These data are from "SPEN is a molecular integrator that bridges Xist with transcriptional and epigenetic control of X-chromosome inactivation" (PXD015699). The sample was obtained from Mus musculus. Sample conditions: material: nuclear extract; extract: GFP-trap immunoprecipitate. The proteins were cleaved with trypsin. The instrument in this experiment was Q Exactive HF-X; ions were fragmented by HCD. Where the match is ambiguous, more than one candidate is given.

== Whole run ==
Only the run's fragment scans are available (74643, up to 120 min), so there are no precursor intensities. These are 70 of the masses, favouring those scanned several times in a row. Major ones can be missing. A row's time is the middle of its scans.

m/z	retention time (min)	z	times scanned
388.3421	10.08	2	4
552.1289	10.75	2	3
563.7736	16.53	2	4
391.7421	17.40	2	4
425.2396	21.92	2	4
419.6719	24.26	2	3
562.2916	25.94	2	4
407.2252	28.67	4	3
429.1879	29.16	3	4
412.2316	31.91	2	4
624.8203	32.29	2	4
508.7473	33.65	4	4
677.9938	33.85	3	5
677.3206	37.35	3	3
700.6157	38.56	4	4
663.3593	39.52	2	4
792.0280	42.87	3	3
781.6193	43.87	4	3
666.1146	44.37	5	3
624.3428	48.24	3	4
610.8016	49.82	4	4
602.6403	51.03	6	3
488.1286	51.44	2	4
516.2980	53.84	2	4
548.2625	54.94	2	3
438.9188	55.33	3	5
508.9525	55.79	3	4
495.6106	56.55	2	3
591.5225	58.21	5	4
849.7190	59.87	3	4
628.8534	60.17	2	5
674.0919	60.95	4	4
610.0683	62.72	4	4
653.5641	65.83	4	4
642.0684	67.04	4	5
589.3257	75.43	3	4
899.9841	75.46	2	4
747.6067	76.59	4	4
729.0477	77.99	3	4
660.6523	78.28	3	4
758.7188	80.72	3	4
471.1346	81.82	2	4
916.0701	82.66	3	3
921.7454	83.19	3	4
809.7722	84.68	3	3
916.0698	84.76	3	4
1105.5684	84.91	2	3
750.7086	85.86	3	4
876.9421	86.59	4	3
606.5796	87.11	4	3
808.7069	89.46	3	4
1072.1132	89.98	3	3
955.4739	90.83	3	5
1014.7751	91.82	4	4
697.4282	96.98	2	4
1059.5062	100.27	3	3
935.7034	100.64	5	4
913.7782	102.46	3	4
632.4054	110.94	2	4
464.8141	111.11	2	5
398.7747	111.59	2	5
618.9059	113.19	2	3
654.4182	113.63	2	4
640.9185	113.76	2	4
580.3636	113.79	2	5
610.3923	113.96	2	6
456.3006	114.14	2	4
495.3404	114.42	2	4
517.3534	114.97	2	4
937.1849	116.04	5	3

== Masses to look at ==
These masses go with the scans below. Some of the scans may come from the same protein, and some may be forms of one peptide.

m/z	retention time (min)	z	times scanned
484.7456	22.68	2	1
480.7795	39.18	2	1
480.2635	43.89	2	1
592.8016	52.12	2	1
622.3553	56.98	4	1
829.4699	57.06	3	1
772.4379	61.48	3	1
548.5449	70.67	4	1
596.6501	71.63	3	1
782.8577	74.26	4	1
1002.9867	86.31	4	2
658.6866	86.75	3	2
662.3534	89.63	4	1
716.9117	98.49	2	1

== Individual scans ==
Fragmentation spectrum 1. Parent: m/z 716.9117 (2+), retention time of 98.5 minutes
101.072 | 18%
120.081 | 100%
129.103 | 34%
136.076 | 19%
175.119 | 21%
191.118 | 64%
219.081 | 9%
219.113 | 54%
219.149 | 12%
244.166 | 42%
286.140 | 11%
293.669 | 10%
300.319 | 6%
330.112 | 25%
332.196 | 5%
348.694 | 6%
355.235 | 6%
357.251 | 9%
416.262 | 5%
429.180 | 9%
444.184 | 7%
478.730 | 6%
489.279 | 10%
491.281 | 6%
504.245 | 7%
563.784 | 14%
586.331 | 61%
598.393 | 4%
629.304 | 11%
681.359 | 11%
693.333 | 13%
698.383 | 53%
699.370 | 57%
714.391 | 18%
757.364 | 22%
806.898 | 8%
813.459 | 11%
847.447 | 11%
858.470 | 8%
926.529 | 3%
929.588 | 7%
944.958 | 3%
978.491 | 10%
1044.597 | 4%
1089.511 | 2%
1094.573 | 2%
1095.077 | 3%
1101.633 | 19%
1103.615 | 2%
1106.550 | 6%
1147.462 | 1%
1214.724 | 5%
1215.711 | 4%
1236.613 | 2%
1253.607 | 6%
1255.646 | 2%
Best match: AFLGDFALQLLPK (prob. 0.99)
From: E3 ubiquitin-protein ligase SHPRH (Shprh, Q7TPQ3)
Identified fragments: y2 = 244.17 | y3 = 357.25 | y5 = 598.39 | y8 = 929.59 | y9 = 1044.60 | y10 = 1101.63 | y11 = 1214.72 | b2 = 219.11 | b3 = 332.20 | b5 = 504.25 | y1-H2O = 129.10 | a2 = 191.12 | internal-LGD = 286.14 | internal-LQL = 355.24 | imm. Q = 101.07 | imm. F = 120.08
Likely interfering peptide: GRDDLRQDAVMQQVFQMCNTLLQR [z=4] - y1 = 175.12 | y3 = 416.26 | b4 = 444.18 | y7 = 847.45 | y8 = 978.49 | y9 = 1106.55 | y10 = 1253.61

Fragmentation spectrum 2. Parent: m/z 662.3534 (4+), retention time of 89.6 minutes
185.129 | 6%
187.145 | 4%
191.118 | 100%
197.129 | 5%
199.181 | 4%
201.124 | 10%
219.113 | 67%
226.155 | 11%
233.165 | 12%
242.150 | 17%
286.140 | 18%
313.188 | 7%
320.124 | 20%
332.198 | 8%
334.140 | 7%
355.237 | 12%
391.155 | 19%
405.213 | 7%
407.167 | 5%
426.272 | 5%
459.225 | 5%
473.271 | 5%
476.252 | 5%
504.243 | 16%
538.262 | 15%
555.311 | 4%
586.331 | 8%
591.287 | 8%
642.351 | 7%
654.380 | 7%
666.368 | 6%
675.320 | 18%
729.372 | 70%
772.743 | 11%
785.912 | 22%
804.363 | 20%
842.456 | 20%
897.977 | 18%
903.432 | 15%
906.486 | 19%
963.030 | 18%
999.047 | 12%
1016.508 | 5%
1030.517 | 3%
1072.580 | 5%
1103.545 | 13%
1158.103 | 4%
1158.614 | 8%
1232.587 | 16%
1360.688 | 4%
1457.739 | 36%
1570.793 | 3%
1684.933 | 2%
Relative to scan 1, the neutral mass is about 1213.58 Da heavier. The peaks in common include scan 1's b2, b3 and b5. Shifted by that mass: that scan's y2 to 1457.74 (y12 here).
Best match: AFLGDFALQLLPKESLVEHFSER (prob. 0.99)
From: E3 ubiquitin-protein ligase SHPRH (Shprh, Q7TPQ3)
Identified fragments: y4 = 538.26 | y5 = 675.32 | y6 = 804.36 | y7 = 903.43 | y8 = 1016.51 | y9 = 1103.55 | y10 = 1232.59 | y11 = 1360.69 | y12 = 1457.74 | y12++ = 729.37 | y13++ = 785.91 | y14++ = 842.46 | y15++ = 906.49 | y16++ = 963.03 | y16+++ = 642.35 | y20++ = 1158.10 | b2 = 219.11 | b3 = 332.20 | b5 = 504.24 | y15-NH3++ = 897.98 | a2 = 191.12 | a5 = 476.25 | internal-AL = 185.13 | internal-SL = 201.12 | internal-PK = 226.16 | internal-LQ = 242.15 | internal-LGD = 286.14 | internal-ALQ = 313.19 | internal-GDF = 320.12 | internal-DFA = 334.14 | internal-ALQL = 426.27 | internal-PKESL = 555.31 | internal-PKESLV = 654.38 | y20++ M+1 = 1158.61

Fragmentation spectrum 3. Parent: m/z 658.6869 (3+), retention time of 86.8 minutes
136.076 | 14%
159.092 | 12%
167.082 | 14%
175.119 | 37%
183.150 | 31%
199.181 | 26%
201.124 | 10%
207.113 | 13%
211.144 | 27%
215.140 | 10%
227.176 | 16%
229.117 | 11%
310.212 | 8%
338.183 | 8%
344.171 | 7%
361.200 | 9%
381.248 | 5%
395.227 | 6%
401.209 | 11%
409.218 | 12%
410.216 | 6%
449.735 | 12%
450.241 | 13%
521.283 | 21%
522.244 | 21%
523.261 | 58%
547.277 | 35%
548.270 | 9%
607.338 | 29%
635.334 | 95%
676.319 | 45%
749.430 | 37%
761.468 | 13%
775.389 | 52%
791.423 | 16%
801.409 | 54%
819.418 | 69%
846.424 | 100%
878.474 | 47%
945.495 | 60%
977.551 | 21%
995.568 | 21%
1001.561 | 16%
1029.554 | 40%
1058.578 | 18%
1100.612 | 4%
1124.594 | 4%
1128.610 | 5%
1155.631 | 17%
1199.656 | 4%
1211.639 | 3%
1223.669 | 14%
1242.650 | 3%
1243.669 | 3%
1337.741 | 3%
Best match: RYMAIPSPLVAVEWWR (prob. 0.99)
From: E3 ubiquitin-protein ligase SHPRH (Shprh, Q7TPQ3)
Identified fragments: y1 = 175.12 | y2 = 361.20 | y3 = 547.28 | y4 = 676.32 | y5 = 775.39 | y6 = 846.42 | y7 = 945.50 | y8 = 1058.58 | y9 = 1155.63 | y10 = 1242.65 | b4 = 522.24 | b5 = 635.33 | b7 = 819.42 | b7++ = 410.22 | b9 = 1029.55 | b10 = 1128.61 | b11 = 1199.66 | y2-NH3 = 344.17 | y8-NH3++ = 521.28 | b7-H2O = 801.41 | b7-H2O++ = 401.21 | b8-H2O++ = 449.74 | a5 = 607.34 | a7 = 791.42 | a9 = 1001.56 | internal-IP-CO = 183.15 | internal-VE-CO = 201.12 | internal-IP = 211.14 | internal-VE = 229.12 | internal-PLV = 310.21 | internal-PLVA = 381.25 | internal-IPSP = 395.23 | imm. Y = 136.08 | imm. W = 159.09 | b8-H2O++ M+1 = 450.24

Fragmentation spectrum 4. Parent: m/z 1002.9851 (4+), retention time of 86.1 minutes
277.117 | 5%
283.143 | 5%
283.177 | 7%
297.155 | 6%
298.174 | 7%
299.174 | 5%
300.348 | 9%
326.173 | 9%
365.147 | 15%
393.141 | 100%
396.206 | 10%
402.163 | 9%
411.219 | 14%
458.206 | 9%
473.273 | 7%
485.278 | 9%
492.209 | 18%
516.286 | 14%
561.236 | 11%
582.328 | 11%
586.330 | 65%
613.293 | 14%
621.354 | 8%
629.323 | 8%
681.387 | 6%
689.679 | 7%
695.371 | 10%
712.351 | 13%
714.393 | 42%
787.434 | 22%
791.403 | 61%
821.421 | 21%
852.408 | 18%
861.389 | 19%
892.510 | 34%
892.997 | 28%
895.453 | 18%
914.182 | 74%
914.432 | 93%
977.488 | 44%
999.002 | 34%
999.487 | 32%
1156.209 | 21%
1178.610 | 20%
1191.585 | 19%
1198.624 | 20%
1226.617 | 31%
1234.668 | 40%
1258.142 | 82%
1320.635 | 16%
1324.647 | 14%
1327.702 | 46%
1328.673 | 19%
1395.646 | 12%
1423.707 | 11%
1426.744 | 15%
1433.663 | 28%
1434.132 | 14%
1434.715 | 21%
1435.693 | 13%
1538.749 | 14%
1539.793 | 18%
Best match: unidentified

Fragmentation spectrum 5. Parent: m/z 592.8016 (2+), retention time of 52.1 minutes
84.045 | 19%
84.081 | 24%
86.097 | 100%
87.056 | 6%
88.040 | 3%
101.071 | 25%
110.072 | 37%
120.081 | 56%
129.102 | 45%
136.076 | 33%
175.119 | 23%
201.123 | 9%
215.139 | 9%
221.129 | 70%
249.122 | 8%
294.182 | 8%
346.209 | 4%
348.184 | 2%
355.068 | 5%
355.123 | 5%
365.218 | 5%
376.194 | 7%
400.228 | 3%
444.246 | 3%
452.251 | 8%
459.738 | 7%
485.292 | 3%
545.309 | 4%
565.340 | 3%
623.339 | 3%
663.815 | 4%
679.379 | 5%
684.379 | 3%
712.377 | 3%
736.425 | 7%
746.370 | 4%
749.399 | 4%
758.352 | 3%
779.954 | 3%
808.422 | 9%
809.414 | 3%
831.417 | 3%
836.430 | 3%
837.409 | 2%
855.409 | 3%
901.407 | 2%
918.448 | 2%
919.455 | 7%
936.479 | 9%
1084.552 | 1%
Best match: TFQENLSAFK (prob. 0.99)
From: E3 ubiquitin-protein ligase SHPRH (Shprh, Q7TPQ3)
Identified fragments: y2 = 294.18 | y3 = 365.22 | y4 = 452.25 | y5 = 565.34 | y6 = 679.38 | y7 = 808.42 | y8 = 936.48 | b2 = 249.12 | y1-H2O = 129.10 | y8-NH3 = 919.46 | y8-H2O++ = 459.74 | a2 = 221.13 | internal-LS = 201.12 | imm. E-H2O = 84.05 | imm. K-NH3 = 84.08 | imm. L/I = 86.10 | imm. N = 87.06 | imm. Q = 101.07 | imm. F = 120.08

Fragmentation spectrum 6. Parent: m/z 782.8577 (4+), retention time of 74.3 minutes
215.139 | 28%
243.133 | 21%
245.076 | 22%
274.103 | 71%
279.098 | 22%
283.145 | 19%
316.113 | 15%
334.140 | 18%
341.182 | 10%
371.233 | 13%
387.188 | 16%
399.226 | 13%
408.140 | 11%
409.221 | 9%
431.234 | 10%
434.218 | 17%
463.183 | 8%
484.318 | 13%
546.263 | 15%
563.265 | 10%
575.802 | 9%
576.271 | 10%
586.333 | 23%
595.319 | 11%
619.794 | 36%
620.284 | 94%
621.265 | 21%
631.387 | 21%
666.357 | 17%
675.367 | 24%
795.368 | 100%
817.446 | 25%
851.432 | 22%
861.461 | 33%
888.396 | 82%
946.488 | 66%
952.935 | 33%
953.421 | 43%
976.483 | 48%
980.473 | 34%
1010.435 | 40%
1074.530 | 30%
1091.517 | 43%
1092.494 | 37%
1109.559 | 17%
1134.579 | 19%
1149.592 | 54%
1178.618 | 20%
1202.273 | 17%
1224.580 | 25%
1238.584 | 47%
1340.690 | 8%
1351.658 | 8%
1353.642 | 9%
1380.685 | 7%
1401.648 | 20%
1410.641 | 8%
Best match: LKELFDAEYDEGESTYFDDLKGEMQR (prob. 0.99)
From: MKIAA0187 protein (Bms1, Q6ZQH0)
Identified fragments: y3 = 434.22 | y4 = 563.27 | y5 = 620.28 | y7 = 861.46 | y7++ = 431.23 | y8 = 976.48 | y9 = 1091.52 | y9++ = 546.26 | y10 = 1238.58 | y10++ = 619.79 | y11 = 1401.65 | y13++ = 795.37 | y15++ = 888.40 | y16++ = 952.94 | y17++ = 1010.44 | b3 = 371.23 | b4 = 484.32 | b5 = 631.39 | b7 = 817.45 | b7++ = 409.22 | b8 = 946.49 | b9 = 1109.56 | b10 = 1224.58 | b11 = 1353.64 | b12 = 1410.64 | internal-EL-CO = 215.14 | internal-EL = 243.13 | internal-DE = 245.08 | internal-GES = 274.10 | internal-YD = 279.10 | internal-DAE = 316.11 | internal-FDA = 334.14 | internal-EYD = 408.14 | internal-FDAE = 463.18

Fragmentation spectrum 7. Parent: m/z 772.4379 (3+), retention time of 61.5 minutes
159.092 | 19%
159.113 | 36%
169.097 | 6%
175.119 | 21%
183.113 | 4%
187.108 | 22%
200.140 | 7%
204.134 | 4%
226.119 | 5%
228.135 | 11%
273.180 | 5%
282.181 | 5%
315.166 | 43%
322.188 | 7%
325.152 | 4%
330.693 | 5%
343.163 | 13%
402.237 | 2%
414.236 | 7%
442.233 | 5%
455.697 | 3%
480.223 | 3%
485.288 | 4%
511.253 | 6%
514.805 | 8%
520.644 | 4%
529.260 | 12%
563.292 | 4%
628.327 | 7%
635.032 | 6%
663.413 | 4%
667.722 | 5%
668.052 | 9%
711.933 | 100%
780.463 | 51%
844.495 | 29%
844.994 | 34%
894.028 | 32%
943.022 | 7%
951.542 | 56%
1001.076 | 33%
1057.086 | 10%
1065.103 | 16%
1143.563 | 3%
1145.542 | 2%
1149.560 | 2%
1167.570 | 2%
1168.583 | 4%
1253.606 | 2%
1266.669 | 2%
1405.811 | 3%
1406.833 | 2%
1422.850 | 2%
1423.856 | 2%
Best match: SVQVDVQHPALIPVLRPYQR (prob. 0.99)
From: E3 ubiquitin-protein ligase SHPRH (Shprh, Q7TPQ3)
Identified fragments: y1 = 175.12 | y4 = 563.29 | y8++ = 514.81 | y11++ = 663.41 | y12 = 1422.85 | y12++ = 711.93 | y13++ = 780.46 | y14++ = 844.50 | y15++ = 894.03 | y16++ = 951.54 | y17++ = 1001.08 | y17+++ = 667.72 | y18++ = 1065.10 | b2 = 187.11 | b3 = 315.17 | b4 = 414.24 | b5 = 529.26 | b6 = 628.33 | y16-NH3++ = 943.02 | b2-H2O = 169.10 | b5-H2O = 511.25 | a2 = 159.11 | internal-VQ-CO = 200.14 | internal-VQ = 228.14 | internal-PAL = 282.18 | internal-QVD = 343.16 | internal-VQVD = 442.23 | internal-DVQH = 480.22 | y17+++ M+1 = 668.05 | y14++ M+1 = 844.99 | y12 M+1 = 1423.86

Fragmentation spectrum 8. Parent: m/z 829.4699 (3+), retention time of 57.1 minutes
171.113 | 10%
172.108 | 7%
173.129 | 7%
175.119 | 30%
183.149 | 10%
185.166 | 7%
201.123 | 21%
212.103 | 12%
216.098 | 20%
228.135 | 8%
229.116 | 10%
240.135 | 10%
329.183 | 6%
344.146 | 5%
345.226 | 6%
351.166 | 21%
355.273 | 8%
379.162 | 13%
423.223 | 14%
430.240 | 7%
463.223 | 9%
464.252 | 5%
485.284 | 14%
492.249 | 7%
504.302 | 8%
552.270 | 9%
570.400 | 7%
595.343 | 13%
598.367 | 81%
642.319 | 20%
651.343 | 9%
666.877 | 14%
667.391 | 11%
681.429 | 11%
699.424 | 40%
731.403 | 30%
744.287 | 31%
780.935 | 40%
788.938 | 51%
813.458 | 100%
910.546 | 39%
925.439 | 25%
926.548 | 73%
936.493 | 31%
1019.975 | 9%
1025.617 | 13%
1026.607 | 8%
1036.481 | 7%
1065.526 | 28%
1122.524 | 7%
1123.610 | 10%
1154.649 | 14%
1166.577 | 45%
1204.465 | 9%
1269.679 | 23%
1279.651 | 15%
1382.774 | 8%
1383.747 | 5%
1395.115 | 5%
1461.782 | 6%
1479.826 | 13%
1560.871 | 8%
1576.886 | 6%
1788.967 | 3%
Best match: KLLSKEPNPPIDEVINTPGVVAR (prob. 0.99)
From: Importin subunit alpha-5 (Kpna1, Q60960)
Identified fragments: y1 = 175.12 | y3 = 345.23 | y6 = 598.37 | y7 = 699.42 | y8 = 813.46 | y9 = 926.55 | y10 = 1025.62 | y11 = 1154.65 | y12 = 1269.68 | y13 = 1382.77 | y14 = 1479.83 | y15 = 1576.89 | y15++ = 788.94 | b3 = 355.27 | b5 = 570.40 | b8 = 910.55 | b9++ = 504.30 | b12++ = 666.88 | b13 = 1461.78 | b13++ = 731.40 | b14 = 1560.87 | b14++ = 780.94 | b6-H2O = 681.43 | b17-NH3++ = 936.49 | internal-VA = 171.11 | internal-LS-CO = 173.13 | internal-LS = 201.12 | internal-PN = 212.10 | internal-NT = 216.10 | internal-IN = 228.14 | internal-INT = 329.18 | internal-DEV = 344.15 | internal-PPID = 423.22 | internal-PPIDE = 552.27

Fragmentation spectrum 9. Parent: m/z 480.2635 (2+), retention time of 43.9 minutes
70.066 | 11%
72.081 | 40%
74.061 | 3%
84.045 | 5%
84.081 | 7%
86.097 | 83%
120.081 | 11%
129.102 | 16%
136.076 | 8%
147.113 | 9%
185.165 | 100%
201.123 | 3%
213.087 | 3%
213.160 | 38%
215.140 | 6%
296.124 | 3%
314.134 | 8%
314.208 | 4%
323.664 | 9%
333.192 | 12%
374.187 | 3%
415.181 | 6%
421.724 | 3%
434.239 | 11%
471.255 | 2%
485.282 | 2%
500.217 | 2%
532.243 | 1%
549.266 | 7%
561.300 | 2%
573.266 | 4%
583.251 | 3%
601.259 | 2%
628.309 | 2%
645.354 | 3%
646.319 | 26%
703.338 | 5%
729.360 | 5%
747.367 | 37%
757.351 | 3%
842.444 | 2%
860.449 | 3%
Best match: VITPDTWK (prob. 0.99)
From: Cysteine-rich PDZ-binding protein (Cript, O70333)
Identified fragments: y1 = 147.11 | y2 = 333.19 | y3 = 434.24 | y4 = 549.27 | y5 = 646.32 | y5++ = 323.66 | y6 = 747.37 | y6++ = 374.19 | y7 = 860.45 | b2 = 213.16 | b3 = 314.21 | y1-H2O = 129.10 | y4-NH3 = 532.24 | y5-H2O = 628.31 | y6-H2O = 729.36 | y7-H2O = 842.44 | y7-H2O++ = 421.72 | a2 = 185.17 | p-H2O++ = 471.26 | internal-PD = 213.09 | internal-IT = 215.14 | internal-TPD-H2O = 296.12 | internal-TPD = 314.13 | internal-TPDT = 415.18 | internal-PDTW = 500.22 | imm. P = 70.07 | imm. V = 72.08 | imm. T = 74.06 | imm. K-NH3 = 84.08 | imm. L/I = 86.10

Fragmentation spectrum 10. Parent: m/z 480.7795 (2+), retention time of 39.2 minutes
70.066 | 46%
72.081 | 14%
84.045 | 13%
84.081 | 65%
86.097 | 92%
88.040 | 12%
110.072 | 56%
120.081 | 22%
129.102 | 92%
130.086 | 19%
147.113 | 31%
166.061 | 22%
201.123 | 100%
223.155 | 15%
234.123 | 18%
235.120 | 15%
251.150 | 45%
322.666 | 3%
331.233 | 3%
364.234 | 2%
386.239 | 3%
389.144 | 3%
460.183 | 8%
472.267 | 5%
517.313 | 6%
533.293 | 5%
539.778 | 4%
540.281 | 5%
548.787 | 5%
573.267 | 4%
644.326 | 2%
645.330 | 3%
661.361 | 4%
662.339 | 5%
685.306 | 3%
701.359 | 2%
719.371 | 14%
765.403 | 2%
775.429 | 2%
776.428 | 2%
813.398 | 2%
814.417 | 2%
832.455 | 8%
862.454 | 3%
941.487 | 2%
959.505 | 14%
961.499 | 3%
Best match: no reliable match
Several fragments fit a peptide of similar m/z: DLLHPSLEEEKK [z=3] - y1 = 147.11 | y4 = 533.29 | y5 = 662.34 | b7 = 776.43 | y7 = 862.45 | y8 = 959.51

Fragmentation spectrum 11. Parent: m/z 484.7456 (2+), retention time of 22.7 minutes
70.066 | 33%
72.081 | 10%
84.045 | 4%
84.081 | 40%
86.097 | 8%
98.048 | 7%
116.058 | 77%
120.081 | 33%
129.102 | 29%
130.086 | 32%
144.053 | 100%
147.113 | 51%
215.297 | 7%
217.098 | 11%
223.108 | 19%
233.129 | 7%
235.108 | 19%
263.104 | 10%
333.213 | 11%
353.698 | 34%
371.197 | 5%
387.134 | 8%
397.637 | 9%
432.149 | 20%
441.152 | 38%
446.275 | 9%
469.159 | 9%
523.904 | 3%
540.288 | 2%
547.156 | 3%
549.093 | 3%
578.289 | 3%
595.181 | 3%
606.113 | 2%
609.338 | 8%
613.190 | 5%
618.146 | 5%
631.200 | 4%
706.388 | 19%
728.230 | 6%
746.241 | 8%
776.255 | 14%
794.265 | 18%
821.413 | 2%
Best match: FDPYGKNK (prob. 0.99)
From: Cysteine-rich PDZ-binding protein (Cript, O70333)
Identified fragments: y1 = 147.11 | y4 = 446.28 | y5 = 609.34 | y6 = 706.39 | y6++ = 353.70 | y7 = 821.41 | b2 = 263.10 | y1-H2O = 129.10 | y1-NH3 = 130.09 | a2 = 235.11 | imm. P = 70.07 | imm. K-NH3 = 84.08 | imm. F = 120.08

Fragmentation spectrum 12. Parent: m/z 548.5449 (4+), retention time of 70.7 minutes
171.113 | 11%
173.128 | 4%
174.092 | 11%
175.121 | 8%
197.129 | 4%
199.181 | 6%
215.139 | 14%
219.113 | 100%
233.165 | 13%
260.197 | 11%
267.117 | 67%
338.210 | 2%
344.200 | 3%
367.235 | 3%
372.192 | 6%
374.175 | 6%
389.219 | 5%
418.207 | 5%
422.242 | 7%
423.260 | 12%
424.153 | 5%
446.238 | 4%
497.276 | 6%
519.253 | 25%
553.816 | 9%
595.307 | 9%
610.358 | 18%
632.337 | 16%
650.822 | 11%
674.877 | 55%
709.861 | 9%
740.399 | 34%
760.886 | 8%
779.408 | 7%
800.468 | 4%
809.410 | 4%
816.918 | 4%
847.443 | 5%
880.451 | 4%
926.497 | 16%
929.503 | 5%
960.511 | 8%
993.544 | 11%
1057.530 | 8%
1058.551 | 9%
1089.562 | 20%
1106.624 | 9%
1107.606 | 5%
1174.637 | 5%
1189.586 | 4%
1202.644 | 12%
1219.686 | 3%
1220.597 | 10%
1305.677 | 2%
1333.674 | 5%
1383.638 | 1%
Best match: GLQFLLTTQMEELHKFQK (prob. 0.90)
From: E3 ubiquitin-protein ligase SHPRH (Shprh, Q7TPQ3)
Identified fragments: y3 = 422.24 | y5++ = 344.20 | y6 = 800.47 | y7 = 929.50 | y8 = 1058.55 | y9 = 1189.59 | y9++ = 595.31 | y11++ = 709.86 | y13++ = 816.92 | b2 = 171.11 | b4 = 446.24 | y10-NH3++ = 650.82

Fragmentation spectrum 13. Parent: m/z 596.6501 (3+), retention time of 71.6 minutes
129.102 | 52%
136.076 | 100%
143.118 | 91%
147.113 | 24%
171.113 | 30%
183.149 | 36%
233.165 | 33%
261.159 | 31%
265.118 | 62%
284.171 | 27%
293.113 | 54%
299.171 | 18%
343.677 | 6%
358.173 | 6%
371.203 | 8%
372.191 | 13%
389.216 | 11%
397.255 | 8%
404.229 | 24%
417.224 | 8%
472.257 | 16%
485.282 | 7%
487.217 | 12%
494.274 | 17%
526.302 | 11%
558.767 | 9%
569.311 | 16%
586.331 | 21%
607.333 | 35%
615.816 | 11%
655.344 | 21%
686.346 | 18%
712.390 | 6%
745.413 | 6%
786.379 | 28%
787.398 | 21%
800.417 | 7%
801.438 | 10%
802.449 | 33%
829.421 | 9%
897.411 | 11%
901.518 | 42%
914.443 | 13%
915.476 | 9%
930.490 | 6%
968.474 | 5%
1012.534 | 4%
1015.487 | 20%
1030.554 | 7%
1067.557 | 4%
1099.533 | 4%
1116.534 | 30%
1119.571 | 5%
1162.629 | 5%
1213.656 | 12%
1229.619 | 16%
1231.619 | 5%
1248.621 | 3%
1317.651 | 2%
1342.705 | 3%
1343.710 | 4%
Compared with scan 12, the neutral mass is about 403.22 Da lighter. Recurring here: scan 12's b2. Shifted by that mass: scan 12's y6 to 397.26 (y3 here), y8 to 655.34 (y5 here), y9 to 786.38 (y6 here).
Best match: GLQFLLTTQMEELHK (prob. 0.99)
From: E3 ubiquitin-protein ligase SHPRH (Shprh, Q7TPQ3)
Identified fragments: y1 = 147.11 | y2 = 284.17 | y3 = 397.26 | y4 = 526.30 | y5 = 655.34 | y6 = 786.38 | y7 = 914.44 | y8 = 1015.49 | y9 = 1116.53 | y9++ = 558.77 | y10 = 1229.62 | y11 = 1342.71 | b2 = 171.11 | b3 = 299.17 | y1-H2O = 129.10 | y7-NH3 = 897.41 | y13-H2O++ = 800.42 | a2 = 143.12 | internal-LQF = 389.22 | y11 M+1 = 1343.71

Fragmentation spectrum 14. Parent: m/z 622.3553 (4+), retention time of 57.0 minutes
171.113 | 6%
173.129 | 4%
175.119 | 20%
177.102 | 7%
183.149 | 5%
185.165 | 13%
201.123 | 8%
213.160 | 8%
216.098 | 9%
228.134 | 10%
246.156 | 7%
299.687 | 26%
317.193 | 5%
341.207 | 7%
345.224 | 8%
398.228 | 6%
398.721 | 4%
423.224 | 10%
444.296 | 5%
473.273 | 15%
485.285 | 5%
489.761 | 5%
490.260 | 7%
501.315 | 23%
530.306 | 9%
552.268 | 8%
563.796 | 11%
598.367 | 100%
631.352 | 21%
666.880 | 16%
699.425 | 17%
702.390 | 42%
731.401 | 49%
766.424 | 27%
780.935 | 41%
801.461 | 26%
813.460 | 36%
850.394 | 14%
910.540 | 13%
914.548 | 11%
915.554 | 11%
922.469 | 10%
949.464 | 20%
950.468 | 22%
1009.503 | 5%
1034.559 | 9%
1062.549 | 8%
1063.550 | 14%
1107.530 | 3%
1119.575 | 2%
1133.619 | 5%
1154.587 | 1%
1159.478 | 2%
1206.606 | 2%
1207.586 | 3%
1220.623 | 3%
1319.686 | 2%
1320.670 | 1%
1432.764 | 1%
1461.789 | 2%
Same neutral mass as scan 8, at another charge and at about the same time. Shared peaks include scan 8's b12++, b13, b13++, b14++, y1, y3, y6 and y8.
Best match: KLLSKEPNPPIDEVINTPGVVAR (prob. 0.99)
From: Importin subunit alpha-5 (Kpna1, Q60960)
Identified fragments: y1 = 175.12 | y2 = 246.16 | y3 = 345.22 | y4 = 444.30 | y5 = 501.32 | y6 = 598.37 | y6++ = 299.69 | y8 = 813.46 | b8 = 910.54 | b12++ = 666.88 | b13 = 1461.79 | b13++ = 731.40 | b14++ = 780.94 | y7-H2O++ = 341.21 | y8-H2O++ = 398.23 | y8-NH3++ = 398.72 | internal-VA = 171.11 | internal-LS-CO = 173.13 | internal-VI-CO = 185.17 | internal-LS = 201.12 | internal-VI = 213.16 | internal-NT = 216.10 | internal-IN = 228.13 | internal-PPID = 423.22 | internal-PPIDE = 552.27
Likely interfering peptide: GFRNGNFGVLVATNVAAR [z=3] - y3 = 317.19 | y5 = 530.31 | y6 = 631.35 | y7 = 702.39 | y8 = 801.46 | b8 = 850.39 | y9 = 914.55 | b9 = 949.46 | b10 = 1062.55

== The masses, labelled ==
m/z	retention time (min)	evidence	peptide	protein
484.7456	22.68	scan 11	FDPYGKNK	Cript
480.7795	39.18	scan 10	unknown	-
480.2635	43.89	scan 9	VITPDTWK	Cript
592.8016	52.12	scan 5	TFQENLSAFK	Shprh
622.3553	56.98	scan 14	KLLSKEPNPPIDEVINTPGVVAR	Kpna1
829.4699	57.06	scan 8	KLLSKEPNPPIDEVINTPGVVAR	Kpna1
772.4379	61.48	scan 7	SVQVDVQHPALIPVLRPYQR	Shprh
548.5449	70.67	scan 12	GLQFLLTTQMEELHKFQK	Shprh
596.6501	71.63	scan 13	GLQFLLTTQMEELHK	Shprh
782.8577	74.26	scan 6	LKELFDAEYDEGESTYFDDLKGEMQR	Bms1
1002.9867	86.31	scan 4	unknown	-
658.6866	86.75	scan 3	RYMAIPSPLVAVEWWR	Shprh
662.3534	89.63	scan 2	AFLGDFALQLLPKESLVEHFSER	Shprh
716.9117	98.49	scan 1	AFLGDFALQLLPK	Shprh

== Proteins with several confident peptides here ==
- Scans 1, 2, 3, 5, 7, 12 and 13: 7 peptides of E3 ubiquitin-protein ligase SHPRH (Shprh, Q7TPQ3). These scans cover residues 106-128, 285-304, 791-806, 1179-1196 and 1554-1563 of its 1674 residues.
- Scans 9 and 11: 2 peptides of Cysteine-rich PDZ-binding protein (Cript, O70333). These scans cover residues 13-20 and 47-54 of its 101 residues.